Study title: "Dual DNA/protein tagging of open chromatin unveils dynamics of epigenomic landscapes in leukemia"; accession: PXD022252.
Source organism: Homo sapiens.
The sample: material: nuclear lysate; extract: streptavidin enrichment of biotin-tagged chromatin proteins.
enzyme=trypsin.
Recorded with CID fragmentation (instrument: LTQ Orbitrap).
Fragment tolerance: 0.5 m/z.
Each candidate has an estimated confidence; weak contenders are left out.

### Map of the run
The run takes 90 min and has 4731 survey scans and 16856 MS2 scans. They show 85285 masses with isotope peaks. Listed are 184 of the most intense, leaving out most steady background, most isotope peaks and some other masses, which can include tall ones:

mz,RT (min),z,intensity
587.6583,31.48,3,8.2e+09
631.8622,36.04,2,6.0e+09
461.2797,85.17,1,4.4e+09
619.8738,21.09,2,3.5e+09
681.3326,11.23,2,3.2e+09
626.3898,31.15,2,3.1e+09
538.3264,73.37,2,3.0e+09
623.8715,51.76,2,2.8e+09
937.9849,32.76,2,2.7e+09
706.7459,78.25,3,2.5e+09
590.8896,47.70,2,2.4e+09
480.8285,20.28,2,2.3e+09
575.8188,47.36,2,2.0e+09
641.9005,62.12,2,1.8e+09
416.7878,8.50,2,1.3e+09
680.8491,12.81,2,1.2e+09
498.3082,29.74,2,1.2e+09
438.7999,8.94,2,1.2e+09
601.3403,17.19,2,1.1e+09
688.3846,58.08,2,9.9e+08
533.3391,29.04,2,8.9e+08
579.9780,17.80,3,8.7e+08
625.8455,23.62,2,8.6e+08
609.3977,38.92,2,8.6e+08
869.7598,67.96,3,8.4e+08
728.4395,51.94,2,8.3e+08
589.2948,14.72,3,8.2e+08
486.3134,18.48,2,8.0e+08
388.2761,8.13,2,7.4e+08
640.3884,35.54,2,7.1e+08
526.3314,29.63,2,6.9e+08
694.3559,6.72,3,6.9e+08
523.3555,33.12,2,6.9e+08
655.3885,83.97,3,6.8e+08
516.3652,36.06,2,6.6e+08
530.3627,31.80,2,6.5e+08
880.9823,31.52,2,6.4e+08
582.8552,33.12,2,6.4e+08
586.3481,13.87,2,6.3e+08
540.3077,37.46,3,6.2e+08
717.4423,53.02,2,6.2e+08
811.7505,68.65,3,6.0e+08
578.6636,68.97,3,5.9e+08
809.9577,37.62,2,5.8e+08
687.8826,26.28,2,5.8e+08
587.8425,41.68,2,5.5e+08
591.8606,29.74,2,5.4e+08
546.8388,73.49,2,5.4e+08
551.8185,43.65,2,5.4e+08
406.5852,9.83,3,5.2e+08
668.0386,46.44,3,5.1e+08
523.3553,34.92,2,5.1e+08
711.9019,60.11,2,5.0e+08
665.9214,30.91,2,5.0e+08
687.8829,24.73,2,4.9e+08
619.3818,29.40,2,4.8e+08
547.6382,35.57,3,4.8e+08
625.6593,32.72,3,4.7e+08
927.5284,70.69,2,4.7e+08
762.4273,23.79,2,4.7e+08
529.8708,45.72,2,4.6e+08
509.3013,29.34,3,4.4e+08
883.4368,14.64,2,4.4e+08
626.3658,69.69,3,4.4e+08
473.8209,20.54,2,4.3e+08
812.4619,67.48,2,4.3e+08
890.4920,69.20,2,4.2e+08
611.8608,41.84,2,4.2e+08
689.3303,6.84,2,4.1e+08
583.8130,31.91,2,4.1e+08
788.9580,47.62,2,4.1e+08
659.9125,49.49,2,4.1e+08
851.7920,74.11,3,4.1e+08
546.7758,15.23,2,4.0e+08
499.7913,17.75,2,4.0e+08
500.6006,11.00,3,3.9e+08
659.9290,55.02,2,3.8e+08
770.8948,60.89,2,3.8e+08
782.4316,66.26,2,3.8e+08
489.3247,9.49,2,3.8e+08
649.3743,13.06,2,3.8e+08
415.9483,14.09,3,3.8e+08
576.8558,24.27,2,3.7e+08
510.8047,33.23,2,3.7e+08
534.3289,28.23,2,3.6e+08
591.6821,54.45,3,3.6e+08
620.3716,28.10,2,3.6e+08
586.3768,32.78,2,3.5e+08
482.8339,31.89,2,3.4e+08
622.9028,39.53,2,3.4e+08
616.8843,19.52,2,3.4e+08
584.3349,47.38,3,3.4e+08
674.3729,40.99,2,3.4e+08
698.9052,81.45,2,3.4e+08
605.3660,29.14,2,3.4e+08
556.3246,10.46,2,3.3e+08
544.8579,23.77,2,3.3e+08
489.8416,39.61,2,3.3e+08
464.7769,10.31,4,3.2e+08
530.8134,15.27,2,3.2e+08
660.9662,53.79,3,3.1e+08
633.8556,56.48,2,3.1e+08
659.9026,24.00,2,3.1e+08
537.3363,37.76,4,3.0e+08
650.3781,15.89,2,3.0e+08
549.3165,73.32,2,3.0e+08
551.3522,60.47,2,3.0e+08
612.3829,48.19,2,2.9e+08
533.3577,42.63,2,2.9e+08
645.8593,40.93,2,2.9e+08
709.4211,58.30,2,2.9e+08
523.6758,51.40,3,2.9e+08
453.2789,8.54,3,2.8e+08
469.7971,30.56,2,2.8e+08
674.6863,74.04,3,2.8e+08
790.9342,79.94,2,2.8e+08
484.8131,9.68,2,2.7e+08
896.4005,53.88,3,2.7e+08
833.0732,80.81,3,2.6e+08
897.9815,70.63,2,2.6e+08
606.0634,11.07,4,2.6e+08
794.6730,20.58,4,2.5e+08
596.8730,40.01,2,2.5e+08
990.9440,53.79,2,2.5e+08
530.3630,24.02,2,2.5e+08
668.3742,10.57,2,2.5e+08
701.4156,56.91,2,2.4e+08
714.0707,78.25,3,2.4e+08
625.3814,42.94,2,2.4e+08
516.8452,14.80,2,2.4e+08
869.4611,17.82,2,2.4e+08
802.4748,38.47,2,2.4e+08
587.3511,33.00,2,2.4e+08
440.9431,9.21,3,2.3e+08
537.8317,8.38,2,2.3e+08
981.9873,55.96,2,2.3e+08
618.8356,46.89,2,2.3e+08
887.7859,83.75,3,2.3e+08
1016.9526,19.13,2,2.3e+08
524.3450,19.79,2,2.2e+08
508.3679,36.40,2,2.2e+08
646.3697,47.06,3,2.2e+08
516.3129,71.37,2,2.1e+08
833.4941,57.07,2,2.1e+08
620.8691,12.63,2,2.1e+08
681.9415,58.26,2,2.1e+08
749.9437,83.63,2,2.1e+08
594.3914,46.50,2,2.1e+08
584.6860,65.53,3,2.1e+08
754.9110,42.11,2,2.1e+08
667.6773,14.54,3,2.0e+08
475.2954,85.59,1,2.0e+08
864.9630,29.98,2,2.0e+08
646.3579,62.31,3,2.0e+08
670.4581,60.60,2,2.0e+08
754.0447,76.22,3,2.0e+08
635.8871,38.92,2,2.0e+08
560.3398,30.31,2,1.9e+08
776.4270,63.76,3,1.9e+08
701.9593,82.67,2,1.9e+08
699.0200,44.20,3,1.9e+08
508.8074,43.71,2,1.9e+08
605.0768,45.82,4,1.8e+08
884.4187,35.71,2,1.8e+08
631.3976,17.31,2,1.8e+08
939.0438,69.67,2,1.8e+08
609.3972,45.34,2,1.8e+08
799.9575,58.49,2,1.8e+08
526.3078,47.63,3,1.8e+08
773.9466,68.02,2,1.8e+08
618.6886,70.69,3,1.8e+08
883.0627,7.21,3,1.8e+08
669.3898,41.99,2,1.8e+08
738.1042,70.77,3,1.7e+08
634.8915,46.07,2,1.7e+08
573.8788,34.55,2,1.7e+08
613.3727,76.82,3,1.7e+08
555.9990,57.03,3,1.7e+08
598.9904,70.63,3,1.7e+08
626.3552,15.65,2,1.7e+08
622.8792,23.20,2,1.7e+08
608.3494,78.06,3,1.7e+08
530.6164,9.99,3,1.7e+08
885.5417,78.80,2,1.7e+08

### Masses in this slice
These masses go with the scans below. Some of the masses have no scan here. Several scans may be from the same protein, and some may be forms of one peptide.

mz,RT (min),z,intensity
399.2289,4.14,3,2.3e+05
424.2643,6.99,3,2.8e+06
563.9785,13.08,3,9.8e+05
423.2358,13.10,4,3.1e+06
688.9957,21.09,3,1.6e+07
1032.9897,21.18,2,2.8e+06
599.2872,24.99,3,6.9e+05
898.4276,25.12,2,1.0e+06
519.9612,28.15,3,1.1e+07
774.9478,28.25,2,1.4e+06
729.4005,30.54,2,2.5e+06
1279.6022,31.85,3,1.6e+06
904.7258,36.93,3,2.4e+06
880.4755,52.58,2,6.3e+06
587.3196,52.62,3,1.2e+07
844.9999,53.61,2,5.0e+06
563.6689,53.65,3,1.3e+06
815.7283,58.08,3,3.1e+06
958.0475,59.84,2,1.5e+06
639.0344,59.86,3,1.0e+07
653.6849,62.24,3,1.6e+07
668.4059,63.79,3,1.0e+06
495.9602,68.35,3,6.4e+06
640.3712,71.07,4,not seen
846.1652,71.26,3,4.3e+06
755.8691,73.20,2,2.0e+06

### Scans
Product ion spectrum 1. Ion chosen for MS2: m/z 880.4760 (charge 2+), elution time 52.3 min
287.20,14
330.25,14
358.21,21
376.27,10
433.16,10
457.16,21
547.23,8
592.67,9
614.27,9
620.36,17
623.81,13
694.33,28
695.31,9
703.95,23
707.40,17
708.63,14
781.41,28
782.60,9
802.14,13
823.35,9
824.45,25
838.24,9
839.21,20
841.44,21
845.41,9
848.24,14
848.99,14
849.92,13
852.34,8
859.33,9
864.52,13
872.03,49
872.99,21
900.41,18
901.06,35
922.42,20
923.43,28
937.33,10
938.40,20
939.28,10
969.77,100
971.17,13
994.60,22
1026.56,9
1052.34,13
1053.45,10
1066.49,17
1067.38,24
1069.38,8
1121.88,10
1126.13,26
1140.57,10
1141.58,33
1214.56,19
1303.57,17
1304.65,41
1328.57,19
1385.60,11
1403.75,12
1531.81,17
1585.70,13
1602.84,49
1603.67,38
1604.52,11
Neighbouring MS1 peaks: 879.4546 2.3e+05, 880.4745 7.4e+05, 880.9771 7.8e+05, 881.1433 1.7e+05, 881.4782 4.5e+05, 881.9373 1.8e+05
Ranked matches:
1) (tmt)-GAVYSMVEFNGK(tmt) (confident)
Marked peaks: 694.33: y4; 358.21: b2; 457.16: b3; 922.42: y6; 707.40: b5; 1303.57: y9; 620.36: b4; 1066.49: b8; 330.25: a2; 287.20: b1; 1385.60: y10-17; 937.33: b7; 433.16: y2; 1140.57: y8; 376.27: y1; 695.31: y4+i; 838.24: b6; 823.35: y5; 547.23: y3

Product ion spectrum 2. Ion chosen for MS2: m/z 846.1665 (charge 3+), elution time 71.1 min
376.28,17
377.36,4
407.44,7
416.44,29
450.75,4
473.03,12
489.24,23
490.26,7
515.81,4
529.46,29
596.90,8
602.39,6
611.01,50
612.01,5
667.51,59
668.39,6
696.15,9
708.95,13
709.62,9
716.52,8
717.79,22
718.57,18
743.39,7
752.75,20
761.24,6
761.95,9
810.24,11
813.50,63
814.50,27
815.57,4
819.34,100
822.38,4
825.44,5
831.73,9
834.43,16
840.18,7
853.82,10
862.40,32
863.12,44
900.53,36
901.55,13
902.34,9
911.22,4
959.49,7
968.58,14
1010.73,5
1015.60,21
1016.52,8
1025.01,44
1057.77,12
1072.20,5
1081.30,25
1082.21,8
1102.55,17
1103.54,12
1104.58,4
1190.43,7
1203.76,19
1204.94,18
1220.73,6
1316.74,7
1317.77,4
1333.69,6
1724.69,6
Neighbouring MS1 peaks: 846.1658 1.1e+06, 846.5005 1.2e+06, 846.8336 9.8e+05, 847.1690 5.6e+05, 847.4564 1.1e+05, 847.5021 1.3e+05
Ranked matches:
1) (tmt)-K(tmt)EDLIYLTSDSPNILK(tmt) (confident)
Marked peaks: 819.34: b10^2; 813.50: y5; 667.51: b7^2; 611.01: b6^2; 1025.01: b14^2; 900.53: y6; 862.40: b11^2; 529.46: b5^2; 416.44: b3^2; 814.50: y5+i; 1081.30: b15^2; 489.24: y2; 717.79: b8^2; 1015.60: y7; 1203.76: y9 or b6-17; 376.28: y1; 1102.55: y8; 901.55: y6+i; 708.95: b8-18^2; 1057.77: b5; 473.03: b4^2; 1103.54: y8+i; 1016.52: y7+i; 840.18: p-18^3; 490.26: y2+i; 1220.73: b6; 1333.69: b7; 1072.20: b15-18^2; 377.36: y1+i; 450.75: y6^2

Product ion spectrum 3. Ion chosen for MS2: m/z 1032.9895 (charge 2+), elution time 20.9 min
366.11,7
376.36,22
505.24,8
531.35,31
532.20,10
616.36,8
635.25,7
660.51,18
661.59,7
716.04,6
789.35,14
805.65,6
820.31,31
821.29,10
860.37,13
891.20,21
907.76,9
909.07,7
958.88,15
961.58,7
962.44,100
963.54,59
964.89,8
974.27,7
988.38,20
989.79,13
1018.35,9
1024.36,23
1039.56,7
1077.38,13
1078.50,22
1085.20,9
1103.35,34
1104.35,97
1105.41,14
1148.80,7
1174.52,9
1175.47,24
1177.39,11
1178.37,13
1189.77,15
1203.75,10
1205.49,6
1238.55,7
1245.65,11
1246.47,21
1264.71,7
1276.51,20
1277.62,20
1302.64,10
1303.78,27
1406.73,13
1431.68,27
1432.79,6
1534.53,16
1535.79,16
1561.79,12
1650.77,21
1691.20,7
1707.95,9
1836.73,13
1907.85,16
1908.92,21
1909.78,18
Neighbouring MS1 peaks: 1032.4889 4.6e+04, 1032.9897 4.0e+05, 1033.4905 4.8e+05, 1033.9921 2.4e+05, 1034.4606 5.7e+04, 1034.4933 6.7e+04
Ranked matches:
1) (tmt)-WDEEAQDAAGEEEK(tmt) (confident)
Marked peaks: 962.44: y7; 963.54: y7+i; 1103.35: b7; 820.31: y5; 531.35: b2; 1431.68: b11; 376.36: y1; 891.20: y6; 988.38: b6; 1276.51: y10; 1534.53: y12; 789.35: b4; 860.37: b5; 1077.38: y8; 1245.65: b9; 821.29: y5+i; 1302.64: b10; 532.20: b2+i; 1174.52: b8; 616.36: y3-18; 505.24: y2; 1432.79: b11+i; 1205.49: y9

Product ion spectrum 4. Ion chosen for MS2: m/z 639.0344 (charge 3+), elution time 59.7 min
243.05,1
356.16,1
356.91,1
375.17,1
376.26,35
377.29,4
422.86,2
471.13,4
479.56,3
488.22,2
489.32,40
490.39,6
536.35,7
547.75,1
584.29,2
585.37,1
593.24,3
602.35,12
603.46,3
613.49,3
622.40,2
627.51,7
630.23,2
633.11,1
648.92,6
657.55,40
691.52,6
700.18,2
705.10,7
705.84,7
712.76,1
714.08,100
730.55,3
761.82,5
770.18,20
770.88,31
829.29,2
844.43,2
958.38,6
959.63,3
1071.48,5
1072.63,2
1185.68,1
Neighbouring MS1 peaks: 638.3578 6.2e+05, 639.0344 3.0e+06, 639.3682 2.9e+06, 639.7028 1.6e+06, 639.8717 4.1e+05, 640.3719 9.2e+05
Ranked matches:
1) (tmt)-AVANDEELNQLLK(tmt) (confident)
Marked peaks: 714.08: b11^2; 489.32: y2; 657.55: b10^2; 376.26: y1; 770.88: b12^2; 602.35: y3; 536.35: b8^2; 958.38: b7; 490.39: y2+i; 1071.48: b8; 377.29: y1+i; 593.24: b9^2; 730.55: y4; 603.46: y3+i; 1072.63: b8+i; 700.18: b5; 844.43: y5

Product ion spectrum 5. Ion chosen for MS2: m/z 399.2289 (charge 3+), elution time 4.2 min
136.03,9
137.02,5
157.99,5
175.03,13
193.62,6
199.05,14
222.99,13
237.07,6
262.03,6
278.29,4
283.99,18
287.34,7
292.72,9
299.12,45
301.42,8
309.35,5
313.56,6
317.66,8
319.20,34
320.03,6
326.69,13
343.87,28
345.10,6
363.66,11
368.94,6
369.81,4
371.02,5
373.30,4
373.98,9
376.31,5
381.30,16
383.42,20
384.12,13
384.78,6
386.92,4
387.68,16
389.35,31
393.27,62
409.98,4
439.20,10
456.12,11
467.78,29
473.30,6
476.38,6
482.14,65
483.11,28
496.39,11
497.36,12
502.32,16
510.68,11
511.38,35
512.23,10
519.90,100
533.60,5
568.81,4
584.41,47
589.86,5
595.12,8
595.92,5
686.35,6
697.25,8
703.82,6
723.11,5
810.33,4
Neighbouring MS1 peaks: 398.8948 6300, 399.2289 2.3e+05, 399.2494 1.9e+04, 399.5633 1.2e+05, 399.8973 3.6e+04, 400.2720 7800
Ranked matches:
1) (tmt)-RSQIYGSR (confident)
Marked peaks: 482.14: y4; 393.27: p-18^3; 511.38: b7^2; 319.20: y3; 467.78: b6^2; 483.11: y4+i; 502.32: b7-18^2; 175.03: y1; 456.12: b2-17; 439.20: b5^2; 136.03: immonium Y; 301.42: b3^2; 595.12: y5; 262.03: y2; 473.30: b2; 157.99: y1-17; 810.33: y7

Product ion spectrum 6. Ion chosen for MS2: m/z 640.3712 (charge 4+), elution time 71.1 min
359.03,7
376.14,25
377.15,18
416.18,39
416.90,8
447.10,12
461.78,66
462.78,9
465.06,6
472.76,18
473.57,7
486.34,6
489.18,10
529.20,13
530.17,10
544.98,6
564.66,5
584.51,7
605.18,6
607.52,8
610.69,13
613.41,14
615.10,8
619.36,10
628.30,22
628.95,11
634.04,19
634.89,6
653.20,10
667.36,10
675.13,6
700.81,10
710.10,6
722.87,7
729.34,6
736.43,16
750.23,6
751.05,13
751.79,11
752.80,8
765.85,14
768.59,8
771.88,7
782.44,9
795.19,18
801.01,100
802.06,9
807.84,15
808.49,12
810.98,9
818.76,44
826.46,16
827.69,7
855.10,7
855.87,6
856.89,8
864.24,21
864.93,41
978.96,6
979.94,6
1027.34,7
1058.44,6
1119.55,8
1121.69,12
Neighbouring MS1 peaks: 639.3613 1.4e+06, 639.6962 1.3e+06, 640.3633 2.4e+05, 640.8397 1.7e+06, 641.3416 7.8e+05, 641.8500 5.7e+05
Ranked matches: none found

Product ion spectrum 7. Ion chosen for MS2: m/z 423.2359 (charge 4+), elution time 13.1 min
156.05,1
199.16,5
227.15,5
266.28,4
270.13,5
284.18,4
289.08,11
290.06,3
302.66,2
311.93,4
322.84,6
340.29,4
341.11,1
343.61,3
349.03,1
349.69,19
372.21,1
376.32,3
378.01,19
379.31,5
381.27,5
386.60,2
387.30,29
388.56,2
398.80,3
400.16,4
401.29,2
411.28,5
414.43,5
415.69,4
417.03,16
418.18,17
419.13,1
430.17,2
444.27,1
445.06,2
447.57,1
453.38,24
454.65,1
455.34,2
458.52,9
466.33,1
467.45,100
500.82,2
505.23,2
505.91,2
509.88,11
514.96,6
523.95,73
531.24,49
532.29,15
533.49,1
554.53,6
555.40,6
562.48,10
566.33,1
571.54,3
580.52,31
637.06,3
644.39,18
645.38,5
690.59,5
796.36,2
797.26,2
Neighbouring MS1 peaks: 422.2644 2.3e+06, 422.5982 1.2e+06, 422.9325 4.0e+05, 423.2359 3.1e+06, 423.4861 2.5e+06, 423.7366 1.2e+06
Ranked matches:
1) (tmt)-LSHNDHILIENR (confident)
Marked peaks: 467.45: b6^2; 523.95: b7^2; 531.24: y4; 580.52: b8^2; 387.30: b8^3; 349.69: b7^3; 644.39: y5; 418.18: y3; 532.29: y4+i; 289.08: y2; 562.48: y9^2; 322.84: y5^2; 645.38: y5+i; 379.31: y6^2; 284.18: b3^2; 400.16: y3-18; 637.06: b9^2; 398.80: b5^2; 796.36: b5; 419.13: y3+i

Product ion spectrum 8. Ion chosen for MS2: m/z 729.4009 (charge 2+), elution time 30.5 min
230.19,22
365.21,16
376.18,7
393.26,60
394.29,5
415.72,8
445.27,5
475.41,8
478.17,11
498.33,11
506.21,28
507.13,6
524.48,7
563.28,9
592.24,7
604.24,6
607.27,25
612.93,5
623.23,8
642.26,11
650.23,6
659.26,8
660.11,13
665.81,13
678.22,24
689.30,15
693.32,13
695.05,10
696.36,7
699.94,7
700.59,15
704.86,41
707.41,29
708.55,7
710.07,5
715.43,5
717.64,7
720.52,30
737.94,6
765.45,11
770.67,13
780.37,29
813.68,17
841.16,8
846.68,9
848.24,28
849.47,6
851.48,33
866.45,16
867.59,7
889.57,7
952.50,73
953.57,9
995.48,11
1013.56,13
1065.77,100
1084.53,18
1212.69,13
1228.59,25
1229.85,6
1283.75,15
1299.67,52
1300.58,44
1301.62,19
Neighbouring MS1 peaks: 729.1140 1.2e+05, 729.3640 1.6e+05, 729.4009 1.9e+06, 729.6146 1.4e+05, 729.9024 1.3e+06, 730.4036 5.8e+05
Ranked matches:
1) (tmt)-YITASTFAQAR (confident)
Marked peaks: 1065.77: y10; 952.50: y9; 393.26: b1; 851.48: y8; 720.52: p-18^2; 780.37: y7; 506.21: b2; 607.27: b3; 678.22: b4; 1084.53: b8; 866.45: b6; 365.21: a1; 1283.75: b10; 1212.69: b9; 1013.56: b7; 693.32: y6; 765.45: b5; 478.17: a2; 995.48: b7-18; 953.57: y9+i; 592.24: y5; 867.59: b6+i; 507.13: b2+i; 650.23: a4; 445.27: y4; 394.29: b1+i

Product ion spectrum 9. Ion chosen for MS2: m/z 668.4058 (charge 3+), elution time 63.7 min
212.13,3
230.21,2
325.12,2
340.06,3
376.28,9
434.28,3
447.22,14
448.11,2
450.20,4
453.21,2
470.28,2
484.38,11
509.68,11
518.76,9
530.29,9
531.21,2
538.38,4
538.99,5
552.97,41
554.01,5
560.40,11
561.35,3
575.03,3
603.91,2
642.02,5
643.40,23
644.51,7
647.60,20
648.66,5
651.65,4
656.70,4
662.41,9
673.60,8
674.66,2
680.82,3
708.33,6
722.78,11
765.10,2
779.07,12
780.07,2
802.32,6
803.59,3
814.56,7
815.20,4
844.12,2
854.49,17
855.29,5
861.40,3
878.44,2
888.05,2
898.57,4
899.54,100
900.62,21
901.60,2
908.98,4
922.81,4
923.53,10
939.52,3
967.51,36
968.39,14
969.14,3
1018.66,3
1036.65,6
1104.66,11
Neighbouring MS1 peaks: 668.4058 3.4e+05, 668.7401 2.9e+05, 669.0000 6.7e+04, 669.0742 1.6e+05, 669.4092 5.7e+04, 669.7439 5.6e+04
Ranked matches:
1) (tmt)-SGGVLPNIHPELLAK(tmt) (confident)
Marked peaks: 899.54: y6; 552.97: b9^2; 967.51: b8; 643.40: b5; 900.62: y6+i; 854.49: b7; 447.22: y2; 968.39: b8+i; 779.07: b13^2; 722.78: b12^2; 484.38: b8^2; 1104.66: b9; 560.40: y3; 530.29: b4; 376.28: y1; 662.41: p-18^3; 518.76: y7^2; 673.60: y4; 814.56: b14^2; 644.51: b5+i; 1036.65: y7; 855.29: b7+i; 1018.66: y7-18; 680.82: y10^2; 561.35: y3+i; 844.12: y14^2; 531.21: b4+i; 448.11: y2+i; 674.66: y4+i

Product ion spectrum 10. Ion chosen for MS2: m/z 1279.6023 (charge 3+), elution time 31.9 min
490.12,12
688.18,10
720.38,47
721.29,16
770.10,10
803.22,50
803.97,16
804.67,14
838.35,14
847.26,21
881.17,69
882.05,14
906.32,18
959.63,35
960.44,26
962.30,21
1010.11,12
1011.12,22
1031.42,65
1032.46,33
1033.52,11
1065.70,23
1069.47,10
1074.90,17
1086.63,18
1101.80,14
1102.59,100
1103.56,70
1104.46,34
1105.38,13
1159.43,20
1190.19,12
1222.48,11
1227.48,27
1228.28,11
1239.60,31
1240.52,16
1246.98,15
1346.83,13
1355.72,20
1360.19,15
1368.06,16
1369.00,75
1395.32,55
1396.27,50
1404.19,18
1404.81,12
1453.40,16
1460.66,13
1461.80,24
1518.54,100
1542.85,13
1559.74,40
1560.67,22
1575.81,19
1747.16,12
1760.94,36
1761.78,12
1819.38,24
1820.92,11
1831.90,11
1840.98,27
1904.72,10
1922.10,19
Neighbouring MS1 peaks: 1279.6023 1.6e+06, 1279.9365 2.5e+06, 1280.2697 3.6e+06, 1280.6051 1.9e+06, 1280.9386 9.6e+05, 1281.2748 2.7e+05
Ranked matches:
1) (tmt)-DELTDLDQSNVTEETPEGEEHHPVADTENK(tmt) (confident)
Marked peaks: 1102.59: y8; 1103.56: y8+i; 1031.42: b7; 803.22: b5; 720.38: y4; 959.63: y15^2; 1032.46: b7+i; 1239.60: y9; 1159.43: b8; 906.32: y6; 1074.90: y17^2; 1368.06: b22^2; 721.29: y4+i; 1240.52: y9+i; 1101.80: b18^2; 1747.16: y29^2; 1010.11: y16^2; 490.12: y2; 1820.92: y14; 688.18: b4

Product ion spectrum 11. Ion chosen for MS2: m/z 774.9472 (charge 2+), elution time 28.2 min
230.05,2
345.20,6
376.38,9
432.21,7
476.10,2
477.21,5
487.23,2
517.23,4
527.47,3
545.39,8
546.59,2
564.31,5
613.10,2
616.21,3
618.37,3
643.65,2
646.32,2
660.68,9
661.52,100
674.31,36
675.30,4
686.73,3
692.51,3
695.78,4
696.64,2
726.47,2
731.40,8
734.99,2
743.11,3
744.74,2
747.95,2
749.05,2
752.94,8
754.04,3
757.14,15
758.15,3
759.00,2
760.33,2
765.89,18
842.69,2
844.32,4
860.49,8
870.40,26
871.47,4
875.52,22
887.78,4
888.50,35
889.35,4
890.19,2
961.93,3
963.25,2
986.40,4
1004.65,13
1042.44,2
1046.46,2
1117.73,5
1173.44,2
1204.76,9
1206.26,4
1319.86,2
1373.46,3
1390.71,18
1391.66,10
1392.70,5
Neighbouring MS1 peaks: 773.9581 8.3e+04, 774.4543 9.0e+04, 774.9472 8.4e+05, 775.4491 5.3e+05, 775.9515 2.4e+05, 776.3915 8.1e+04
Ranked matches:
1) (tmt)-DSLETLPSTK(tmt) (confident)
Marked peaks: 661.52: y4; 674.31: b4; 888.50: b6; 870.40: b6-18; 875.52: y6; 765.89: p-18^2; 1004.65: y7; 376.38: y1; 1204.76: y9; 860.49: a6; 545.39: b3; 432.21: b2; 345.20: b1; 564.31: y3; 477.21: y2; 1117.73: y8; 889.35: b6+i; 871.47: b6-18+i; 675.30: b4+i; 517.23: a3; 527.47: b3-18; 1173.44: b9; 646.32: a4; 546.59: b3+i

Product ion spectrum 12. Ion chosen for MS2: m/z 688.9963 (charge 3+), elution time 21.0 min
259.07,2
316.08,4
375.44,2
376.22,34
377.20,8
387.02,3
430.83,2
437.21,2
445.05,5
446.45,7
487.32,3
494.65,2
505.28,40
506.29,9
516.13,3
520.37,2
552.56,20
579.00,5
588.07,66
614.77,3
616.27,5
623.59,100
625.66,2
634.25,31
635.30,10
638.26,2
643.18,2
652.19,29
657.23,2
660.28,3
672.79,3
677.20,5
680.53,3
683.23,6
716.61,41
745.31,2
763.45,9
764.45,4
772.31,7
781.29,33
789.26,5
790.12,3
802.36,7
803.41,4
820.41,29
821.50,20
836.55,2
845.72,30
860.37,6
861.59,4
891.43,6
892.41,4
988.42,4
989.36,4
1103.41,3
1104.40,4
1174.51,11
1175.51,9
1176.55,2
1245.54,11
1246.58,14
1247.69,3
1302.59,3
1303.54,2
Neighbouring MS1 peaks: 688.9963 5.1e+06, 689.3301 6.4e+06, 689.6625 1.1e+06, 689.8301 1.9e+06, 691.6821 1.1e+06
The same neutral mass as scan 3, at another charge and at about the same time. Shared peaks include scan 3's b7, b8, b9, b10, y1, y2, y5 and y6.
Ranked matches:
1) (tmt)-WDEEAQDAAGEEEK(tmt) (confident)
Marked peaks: 623.59: b9^2; 588.07: b8^2; 716.61: b11^2; 505.28: y2; 376.22: y1; 781.29: b12^2; 634.25: y3; 845.72: b13^2; 820.41: y5; 652.19: b10^2; 821.50: y5+i; 552.56: b7^2; 1245.54: b9; 1174.51: b8; 635.30: y3+i; 1175.51: b8+i; 506.29: y2+i; 763.45: y4; 377.20: y1+i; 802.36: y5-18; 891.43: y6; 860.37: b5; 789.26: b4; 616.27: y3-18; 988.42: b6; 892.41: y6+i; 764.45: y4+i; 1302.59: b10; 660.28: b3; 1103.41: b7; 790.12: b4+i; 487.32: y2-18; 745.31: y4-18; 1303.54: b10+i

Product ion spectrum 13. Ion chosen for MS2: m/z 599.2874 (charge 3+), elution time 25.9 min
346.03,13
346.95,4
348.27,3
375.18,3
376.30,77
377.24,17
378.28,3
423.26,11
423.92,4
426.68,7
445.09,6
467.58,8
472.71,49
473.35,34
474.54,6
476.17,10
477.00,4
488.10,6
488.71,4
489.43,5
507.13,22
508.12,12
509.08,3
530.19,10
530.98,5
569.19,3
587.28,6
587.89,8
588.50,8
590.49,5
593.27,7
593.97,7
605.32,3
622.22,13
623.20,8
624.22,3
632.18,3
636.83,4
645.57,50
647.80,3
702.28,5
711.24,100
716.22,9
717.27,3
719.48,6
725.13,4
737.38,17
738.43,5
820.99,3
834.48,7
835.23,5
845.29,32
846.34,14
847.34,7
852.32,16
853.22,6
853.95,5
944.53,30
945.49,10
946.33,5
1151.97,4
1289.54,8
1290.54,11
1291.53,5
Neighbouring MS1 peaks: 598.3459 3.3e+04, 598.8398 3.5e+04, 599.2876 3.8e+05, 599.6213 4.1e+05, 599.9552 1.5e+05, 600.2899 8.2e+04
Ranked matches:
1) (tmt)-EEPMEVDDDMK(tmt) (confident)
Marked peaks: 711.24: b10^2; 376.30: y1; 645.57: b9^2; 472.71: b6^2; 845.29: b5; 944.53: b6; 507.13: y2; 377.24: y1+i; 737.38: y4; 852.32: y5; 846.34: b5+i; 622.22: y3; 423.26: b5^2; 1290.54: y9-18; 945.49: b6+i; 530.19: b7^2; 476.17: y6^2; 716.22: b4; 467.58: y6-18^2 or y6-17^2; 587.89: b8^2; 1289.54: b9; 426.68: y5^2; 488.10: b2; 853.22: y5+i; 738.43: y4+i; 717.27: b4+i; 605.32: y3-17

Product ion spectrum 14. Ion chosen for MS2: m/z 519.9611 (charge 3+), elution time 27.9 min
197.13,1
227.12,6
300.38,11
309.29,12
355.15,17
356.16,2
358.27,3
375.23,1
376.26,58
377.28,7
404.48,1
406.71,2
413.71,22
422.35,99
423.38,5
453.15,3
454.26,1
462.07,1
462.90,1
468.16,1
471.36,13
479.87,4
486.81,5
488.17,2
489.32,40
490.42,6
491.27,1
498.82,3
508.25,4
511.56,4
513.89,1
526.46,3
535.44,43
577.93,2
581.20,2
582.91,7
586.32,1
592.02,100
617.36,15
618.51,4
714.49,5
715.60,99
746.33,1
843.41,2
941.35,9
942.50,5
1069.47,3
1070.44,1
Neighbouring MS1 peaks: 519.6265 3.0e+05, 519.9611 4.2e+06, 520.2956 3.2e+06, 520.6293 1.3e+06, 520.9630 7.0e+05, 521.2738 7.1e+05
Ranked matches:
1) (tmt)-QMPEPEQLK(tmt) (confident)
Marked peaks: 592.02: b8^2; 715.60: b4; 422.35: y5^2; 376.26: y1; 535.44: y7^2 or b7^2; 489.32: y2 or b2; 413.71: y5-17^2 or y5-18^2; 617.36: y3; 471.36: b6^2 or y2-18; 309.29: y3^2; 300.38: y3-18^2; 941.35: b6; 377.28: y1+i; 582.91: b8-18^2; 486.81: y6^2; 942.50: b6+i; 618.51: y3+i; 843.41: y5; 406.71: b5^2; 586.32: b3

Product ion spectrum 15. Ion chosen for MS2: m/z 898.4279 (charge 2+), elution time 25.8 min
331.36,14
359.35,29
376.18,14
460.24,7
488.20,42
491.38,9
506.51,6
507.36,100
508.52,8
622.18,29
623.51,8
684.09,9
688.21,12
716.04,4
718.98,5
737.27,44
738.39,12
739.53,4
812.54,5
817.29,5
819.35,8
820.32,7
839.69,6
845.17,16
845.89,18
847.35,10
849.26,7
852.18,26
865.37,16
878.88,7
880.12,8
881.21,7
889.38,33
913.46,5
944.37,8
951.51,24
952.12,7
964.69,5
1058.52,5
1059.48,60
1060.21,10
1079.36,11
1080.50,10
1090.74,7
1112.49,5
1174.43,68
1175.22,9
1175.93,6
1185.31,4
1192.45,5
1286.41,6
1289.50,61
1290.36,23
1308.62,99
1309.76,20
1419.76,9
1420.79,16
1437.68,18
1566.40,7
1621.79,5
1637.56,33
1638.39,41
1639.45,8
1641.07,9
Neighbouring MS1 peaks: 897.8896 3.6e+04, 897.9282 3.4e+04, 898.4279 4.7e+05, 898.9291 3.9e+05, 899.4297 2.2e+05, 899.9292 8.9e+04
Same neutral mass as scan 13, at another charge and at about the same time. Recurring here: that scan's b5, b6, b9, y1, y2, y3, y4 and y5.
Ranked matches:
1) (tmt)-EEPMEVDDDMK(tmt) (confident)
Marked peaks: 507.36: y2; 1308.62: y9; 1174.43: b8; 1289.50: b9; 1059.48: b7; 737.27: y4; 488.20: b2; 889.38: p-18^2; 359.35: b1 or y1-17; 622.18: y3; 852.18: y5; 951.51: y6; 1290.36: b9+i; 1309.76: y9+i; 1437.68: y10; 845.17: b5; 376.18: y1; 331.36: a1; 738.39: y4+i; 688.21: a4; 508.52: y2+i; 944.37: b6; 460.24: a2; 817.29: a5

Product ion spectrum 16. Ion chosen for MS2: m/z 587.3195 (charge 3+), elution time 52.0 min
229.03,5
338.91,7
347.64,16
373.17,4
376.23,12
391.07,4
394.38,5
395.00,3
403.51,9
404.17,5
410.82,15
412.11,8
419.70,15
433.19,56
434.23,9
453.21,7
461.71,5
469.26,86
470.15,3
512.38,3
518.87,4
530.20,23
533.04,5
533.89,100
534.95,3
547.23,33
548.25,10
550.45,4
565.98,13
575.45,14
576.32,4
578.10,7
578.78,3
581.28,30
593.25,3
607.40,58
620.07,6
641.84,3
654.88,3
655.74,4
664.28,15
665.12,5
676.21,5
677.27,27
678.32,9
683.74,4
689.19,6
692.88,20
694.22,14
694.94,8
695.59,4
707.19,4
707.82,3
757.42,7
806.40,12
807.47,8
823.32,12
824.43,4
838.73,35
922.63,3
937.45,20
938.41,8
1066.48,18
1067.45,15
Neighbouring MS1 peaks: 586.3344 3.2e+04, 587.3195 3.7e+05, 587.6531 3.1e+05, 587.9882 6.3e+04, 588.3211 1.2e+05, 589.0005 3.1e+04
Same neutral mass as scan 1, at another charge and at about the same time. Shared peaks include scan 1's b7, b8, y1, y2, y3, y4 and y5.
Ranked matches:
1) (tmt)-GAVYSMVEFNGK(tmt) (confident)
Marked peaks: 533.89: b8^2; 469.26: b7^2; 607.40: b9^2; 433.19: y2; 547.23: y3; 581.28: p-18^3; 677.27: y4-17; 530.20: y3-17; 692.88: b11^2 or y10-18^2; 937.45: b7; 1066.48: b8; 347.64: y4^2; 664.28: b10^2; 419.70: b6^2; 410.82: b6-18^2; 694.22: y4; 376.23: y1; 823.32: y5; 806.40: y5-17; 548.25: y3+i; 678.32: y4-17+i; 434.23: y2+i; 412.11: y5^2; 938.41: b7+i; 807.47: y5-17+i; 461.71: y6^2; 683.74: b11-18^2; 824.43: y5+i

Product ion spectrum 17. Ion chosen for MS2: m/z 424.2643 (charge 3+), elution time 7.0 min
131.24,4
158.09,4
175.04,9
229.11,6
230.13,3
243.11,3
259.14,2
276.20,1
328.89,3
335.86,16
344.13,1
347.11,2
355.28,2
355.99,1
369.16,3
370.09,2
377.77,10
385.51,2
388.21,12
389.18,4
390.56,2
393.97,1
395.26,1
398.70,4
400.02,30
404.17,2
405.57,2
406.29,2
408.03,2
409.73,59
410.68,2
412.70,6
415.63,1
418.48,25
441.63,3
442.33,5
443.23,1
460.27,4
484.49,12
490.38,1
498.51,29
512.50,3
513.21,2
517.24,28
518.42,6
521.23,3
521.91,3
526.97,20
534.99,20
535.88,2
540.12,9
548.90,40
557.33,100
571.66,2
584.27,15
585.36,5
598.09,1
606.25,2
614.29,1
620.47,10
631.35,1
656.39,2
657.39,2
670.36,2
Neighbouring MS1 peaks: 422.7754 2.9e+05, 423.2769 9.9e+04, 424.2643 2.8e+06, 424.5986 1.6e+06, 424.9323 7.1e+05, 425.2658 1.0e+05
Ranked matches:
1) (tmt)-GTPVR(me)GAITR (fairly confident)
Marked peaks: 548.90: b9^2; 498.51: b8^2; 517.24: y5; 418.48: p-18^3; 584.27: b4; 388.21: b2; 377.77: b5^2; 175.04: y1; 518.42: y5+i; 585.36: b4+i; 460.27: y4; 406.29: b6^2; 670.36: y6-17

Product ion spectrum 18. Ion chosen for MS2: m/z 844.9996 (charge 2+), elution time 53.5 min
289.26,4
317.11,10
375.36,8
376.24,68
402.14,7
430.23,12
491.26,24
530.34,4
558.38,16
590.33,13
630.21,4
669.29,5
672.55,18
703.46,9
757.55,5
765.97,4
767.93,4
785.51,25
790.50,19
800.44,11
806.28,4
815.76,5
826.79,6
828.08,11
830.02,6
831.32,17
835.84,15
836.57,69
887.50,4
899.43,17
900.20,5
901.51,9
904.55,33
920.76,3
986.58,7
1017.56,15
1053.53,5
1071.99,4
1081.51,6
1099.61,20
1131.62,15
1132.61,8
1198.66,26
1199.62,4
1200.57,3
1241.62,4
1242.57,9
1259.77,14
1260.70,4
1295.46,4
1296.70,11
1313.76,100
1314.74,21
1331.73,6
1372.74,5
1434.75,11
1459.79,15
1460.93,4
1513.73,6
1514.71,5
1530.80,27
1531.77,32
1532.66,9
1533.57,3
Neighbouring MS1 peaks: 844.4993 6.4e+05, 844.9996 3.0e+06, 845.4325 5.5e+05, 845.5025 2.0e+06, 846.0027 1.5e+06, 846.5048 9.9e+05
Ranked matches:
1) (tmt)-SIQNLNSLVDK(tmt) (confident)
Marked peaks: 1313.76: b10; 376.24: y1; 904.55: y6; 1198.66: b9; 785.51: b5; 491.26: y2; 1314.74: b10+i; 1099.61: b8; 790.50: y5; 672.55: b4; 899.43: b6; 558.38: b3; 835.84: p-18^2; 1017.56: y7; 1131.62: y8; 1259.77: y9; 590.33: y3; 430.23: b2; 1296.70: b10-17; 317.11: b1; 1242.57: y9-17; 703.46: y4; 1132.61: y8+i; 986.58: b7; 402.14: a2; 1081.51: b8-18; 1372.74: y10; 1199.62: b9+i; 530.34: a3; 887.50: y6-17; 1241.62: y9-18; 1260.70: y9+i; 289.26: a1

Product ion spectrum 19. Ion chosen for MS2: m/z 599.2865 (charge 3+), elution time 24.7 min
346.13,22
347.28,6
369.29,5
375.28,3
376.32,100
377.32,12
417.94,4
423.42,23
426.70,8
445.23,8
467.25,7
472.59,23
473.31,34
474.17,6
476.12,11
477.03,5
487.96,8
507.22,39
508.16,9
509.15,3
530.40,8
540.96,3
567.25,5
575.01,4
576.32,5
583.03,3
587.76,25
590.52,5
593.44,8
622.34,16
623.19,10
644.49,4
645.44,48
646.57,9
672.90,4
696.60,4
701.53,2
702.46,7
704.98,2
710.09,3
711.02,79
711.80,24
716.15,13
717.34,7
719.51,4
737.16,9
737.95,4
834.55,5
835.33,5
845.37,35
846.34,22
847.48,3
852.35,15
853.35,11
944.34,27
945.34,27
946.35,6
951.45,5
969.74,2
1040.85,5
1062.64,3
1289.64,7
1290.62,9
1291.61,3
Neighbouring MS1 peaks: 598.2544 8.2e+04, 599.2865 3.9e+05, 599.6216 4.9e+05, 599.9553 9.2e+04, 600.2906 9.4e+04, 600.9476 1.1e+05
The same precursor as scan 13. Recurring here: scan 13's b10^2, y1, y2, y3, y4, y5, y5^2 and y6^2.
Ranked matches:
1) (tmt)-EEPMEVDDDMK(tmt) (confident)
Marked peaks: 376.32: y1; 711.02: b10^2; 645.44: b9^2; 507.22: y2; 845.37: b5; 944.34: b6; 587.76: b8^2; 472.59: b6^2; 423.42: b5^2; 846.34: b5+i; 622.34: y3; 852.35: y5; 716.15: b4; 377.32: y1+i; 476.12: y6^2; 737.16: y4; 1290.62: y9-18; 508.16: y2+i; 593.44: p-18^3; 530.40: b7^2; 426.70: y5^2; 717.34: b4+i; 1289.64: b9; 369.29: y4^2; 567.25: b3-18; 951.45: y6; 540.96: y7^2; 1291.61: y9-18+i

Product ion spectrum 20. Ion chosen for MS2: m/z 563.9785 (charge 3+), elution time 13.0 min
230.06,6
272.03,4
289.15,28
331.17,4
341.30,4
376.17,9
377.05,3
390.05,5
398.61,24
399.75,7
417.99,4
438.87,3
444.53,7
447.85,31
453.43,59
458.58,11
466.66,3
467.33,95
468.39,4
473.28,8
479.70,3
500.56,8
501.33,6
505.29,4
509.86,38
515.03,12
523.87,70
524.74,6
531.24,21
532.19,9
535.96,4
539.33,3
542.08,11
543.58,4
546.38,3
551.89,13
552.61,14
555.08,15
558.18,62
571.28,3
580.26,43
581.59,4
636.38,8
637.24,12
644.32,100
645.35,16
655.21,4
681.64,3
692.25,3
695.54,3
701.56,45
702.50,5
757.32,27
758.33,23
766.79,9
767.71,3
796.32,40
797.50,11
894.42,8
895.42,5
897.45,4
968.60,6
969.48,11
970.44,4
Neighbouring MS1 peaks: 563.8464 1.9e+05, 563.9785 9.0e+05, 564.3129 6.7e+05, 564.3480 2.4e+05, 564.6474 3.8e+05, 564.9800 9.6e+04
The same neutral mass as scan 7, in a different charge state and at about the same time. Shared peaks include scan 7's b5^2, b6^2, b7^2, b8^2, b9^2, y2, y4 and y5.
Ranked matches:
1) (tmt)-LSHNDHILIENR (confident)
Marked peaks: 644.32: y5; 467.33: b6^2; 523.87: b7^2; 558.18: p-18^3; 701.56: b10^2; 580.26: b8^2; 796.32: b5; 447.85: y7^2; 289.15: y2; 757.32: y6; 398.61: b5^2; 531.24: y4; 645.35: y5+i; 637.24: b9^2; 797.50: b5+i; 532.19: y4+i; 894.42: y7; 895.42: y7+i; 505.29: y8^2; 341.30: b4^2; 539.33: a3

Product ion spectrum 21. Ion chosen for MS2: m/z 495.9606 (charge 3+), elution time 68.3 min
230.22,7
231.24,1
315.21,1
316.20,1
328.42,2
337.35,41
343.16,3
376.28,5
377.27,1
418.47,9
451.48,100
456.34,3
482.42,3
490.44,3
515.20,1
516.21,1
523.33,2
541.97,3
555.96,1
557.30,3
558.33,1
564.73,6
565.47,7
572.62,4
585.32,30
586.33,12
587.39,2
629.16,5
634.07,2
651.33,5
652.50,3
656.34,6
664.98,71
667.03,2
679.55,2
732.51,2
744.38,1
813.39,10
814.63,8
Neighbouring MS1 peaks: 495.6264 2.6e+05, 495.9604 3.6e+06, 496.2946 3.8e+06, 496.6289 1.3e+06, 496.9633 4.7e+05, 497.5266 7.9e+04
Ranked matches:
1) (tmt)-ILELDQFK(tmt) and a sodium ion in place of a proton (+21.982 Da), position not fixed by the fragments (fairly confident)
Marked peaks: 451.48: y5^2; 585.32: b3; 586.33: b3+i; 418.47: b5^2; 651.33: y3; 376.28: y1; 456.34: b2; 482.42: b6^2; 343.16: b1; 557.30: a3; 652.50: y3+i; 523.33: y2; 377.27: y1+i

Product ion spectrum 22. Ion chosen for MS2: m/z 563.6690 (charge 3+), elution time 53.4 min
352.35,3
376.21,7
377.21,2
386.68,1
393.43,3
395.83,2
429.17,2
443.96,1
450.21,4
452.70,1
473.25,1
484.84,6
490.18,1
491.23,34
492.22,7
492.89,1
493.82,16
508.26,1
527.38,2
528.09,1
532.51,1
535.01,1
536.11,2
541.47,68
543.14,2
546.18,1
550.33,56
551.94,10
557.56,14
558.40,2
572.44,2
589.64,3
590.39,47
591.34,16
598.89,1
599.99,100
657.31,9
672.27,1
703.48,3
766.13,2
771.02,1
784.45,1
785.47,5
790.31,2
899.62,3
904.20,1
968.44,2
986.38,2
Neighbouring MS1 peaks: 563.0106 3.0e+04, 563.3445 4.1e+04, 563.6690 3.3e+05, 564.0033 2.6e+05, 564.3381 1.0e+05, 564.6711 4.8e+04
The same neutral mass as scan 18, in a different charge state and at about the same time. Recurring here: that scan's b5, b6, y1, y2, y3 and y4.
Ranked matches:
1) (tmt)-SIQNLNSLVDK(tmt) (confident)
Marked peaks: 599.99: b9^2; 541.47: b8-18^2; 550.33: b8^2; 590.39: y3; 491.23: y2; 591.34: y3+i; 493.82: b7^2; 657.31: b10^2; 376.21: y1; 492.22: y2+i; 484.84: b7-18^2; 785.47: b5; 450.21: b6^2; 352.35: y4^2; 393.43: b5^2; 703.48: y4; 899.62: b6; 395.83: y5^2; 572.44: y3-18; 377.21: y1+i

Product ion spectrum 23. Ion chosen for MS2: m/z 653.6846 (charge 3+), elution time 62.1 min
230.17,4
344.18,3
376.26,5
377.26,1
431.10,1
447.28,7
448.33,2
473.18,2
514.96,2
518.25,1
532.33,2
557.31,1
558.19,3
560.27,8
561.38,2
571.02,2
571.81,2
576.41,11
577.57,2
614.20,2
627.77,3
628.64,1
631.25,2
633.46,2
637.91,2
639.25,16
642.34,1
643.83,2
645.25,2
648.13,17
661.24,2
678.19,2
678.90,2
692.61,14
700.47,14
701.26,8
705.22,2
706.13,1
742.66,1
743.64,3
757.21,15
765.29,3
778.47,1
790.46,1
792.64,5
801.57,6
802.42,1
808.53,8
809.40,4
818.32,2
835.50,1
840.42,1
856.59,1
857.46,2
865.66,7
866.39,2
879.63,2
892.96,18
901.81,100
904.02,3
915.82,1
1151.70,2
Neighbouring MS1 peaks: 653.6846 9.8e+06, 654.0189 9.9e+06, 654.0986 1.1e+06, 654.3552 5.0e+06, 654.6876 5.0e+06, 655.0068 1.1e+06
Ranked matches:
1) (tmt)-NSETFPTILEEAK(tmt) and a sodium ion in place of a proton (+21.982 Da), position not fixed by the fragments (fairly confident)
Marked peaks: 757.21: b11^2; 692.61: b10^2; 700.47: y10^2; 576.41: y3 or y8^2; 808.53: y12^2 or b5; 560.27: b3; 447.28: y2; 376.26: y1; 792.64: b12^2; 344.18: b1; 561.38: b3+i; 448.33: y2+i; 377.26: y1+i

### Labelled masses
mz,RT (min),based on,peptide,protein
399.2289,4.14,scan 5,(tmt)-RSQIYGSR,XRCC6
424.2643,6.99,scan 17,(tmt)-GTPVR(me)GAITR,KHDRBS1
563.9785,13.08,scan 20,(tmt)-LSHNDHILIENR,CT47A1
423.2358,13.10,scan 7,(tmt)-LSHNDHILIENR,CT47A1
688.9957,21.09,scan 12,(tmt)-WDEEAQDAAGEEEK(tmt),CT47A1 (or a close relative)
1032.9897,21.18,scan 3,(tmt)-WDEEAQDAAGEEEK(tmt),CT47A1 (or a close relative)
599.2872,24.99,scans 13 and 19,(tmt)-EEPMEVDDDMK(tmt),BPTF
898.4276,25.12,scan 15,(tmt)-EEPMEVDDDMK(tmt),BPTF
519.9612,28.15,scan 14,(tmt)-QMPEPEQLK(tmt),DIAPH1
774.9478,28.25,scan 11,(tmt)-DSLETLPSTK(tmt),BPTF
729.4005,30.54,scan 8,(tmt)-YITASTFAQAR,POP1
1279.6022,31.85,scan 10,(tmt)-DELTDLDQSNVTEETPEGEEHHPVADTENK(tmt),a variant or close relative of SERBP1
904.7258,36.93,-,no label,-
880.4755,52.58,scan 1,(tmt)-GAVYSMVEFNGK(tmt),DDB1
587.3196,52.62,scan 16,(tmt)-GAVYSMVEFNGK(tmt),DDB1
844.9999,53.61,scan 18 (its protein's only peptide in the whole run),(tmt)-SIQNLNSLVDK(tmt),POT1 (rests on one peptide)
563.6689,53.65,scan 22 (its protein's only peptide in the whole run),(tmt)-SIQNLNSLVDK(tmt),POT1 (rests on one peptide)
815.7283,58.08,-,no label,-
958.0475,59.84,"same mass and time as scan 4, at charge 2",(tmt)-AVANDEELNQLLK(tmt),MACROH2A1 (or a close relative)
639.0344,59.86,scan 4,(tmt)-AVANDEELNQLLK(tmt),MACROH2A1 (or a close relative)
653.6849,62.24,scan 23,"(tmt)-NSETFPTILEEAK(tmt), carrying a sodium ion in place of a proton (+21.982 Da) at an undetermined site",DIAPH1
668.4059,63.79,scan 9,(tmt)-SGGVLPNIHPELLAK(tmt),MACROH2A1
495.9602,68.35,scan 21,"(tmt)-ILELDQFK(tmt), carrying a sodium ion in place of a proton (+21.982 Da) at an undetermined site",XRCC6
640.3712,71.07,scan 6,no label,-
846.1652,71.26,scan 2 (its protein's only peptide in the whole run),(tmt)-K(tmt)EDLIYLTSDSPNILK(tmt),TRMT10A (rests on one peptide)
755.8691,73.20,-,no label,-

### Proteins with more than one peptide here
- Scans 3, 7, 12 and 20: 2 peptides of Cancer/testis antigen 47A (CT47A1, Q5JQC4). These scans cover residues 134-145 and 257-270 of its 288 residues. 1 of the peptides could also come from a close relative.
- Scans 4 and 9: 2 peptides of Core histone macro-H2A.1 (MACROH2A1, O75367). These scans cover residues 84-96 and 102-116 of its 369 residues. 1 of the peptides could also come from a close relative.
- Scans 5 and 21: 2 peptides of X-ray repair cross-complementing protein 6 (XRCC6, P12956). These scans cover residues 116-123 and 318-325 of its 609 residues.
- Scans 11, 13, 15 and 19: 2 peptides of Nucleosome-remodeling factor subunit BPTF (BPTF, Q12830). These scans cover residues 1139-1149 and 1625-1634 of its 3046 residues.
- Scans 14 and 23: 2 peptides of Protein diaphanous homolog 1 (DIAPH1, O60610). These scans cover residues 897-905 and 1253-1265 of its 1272 residues.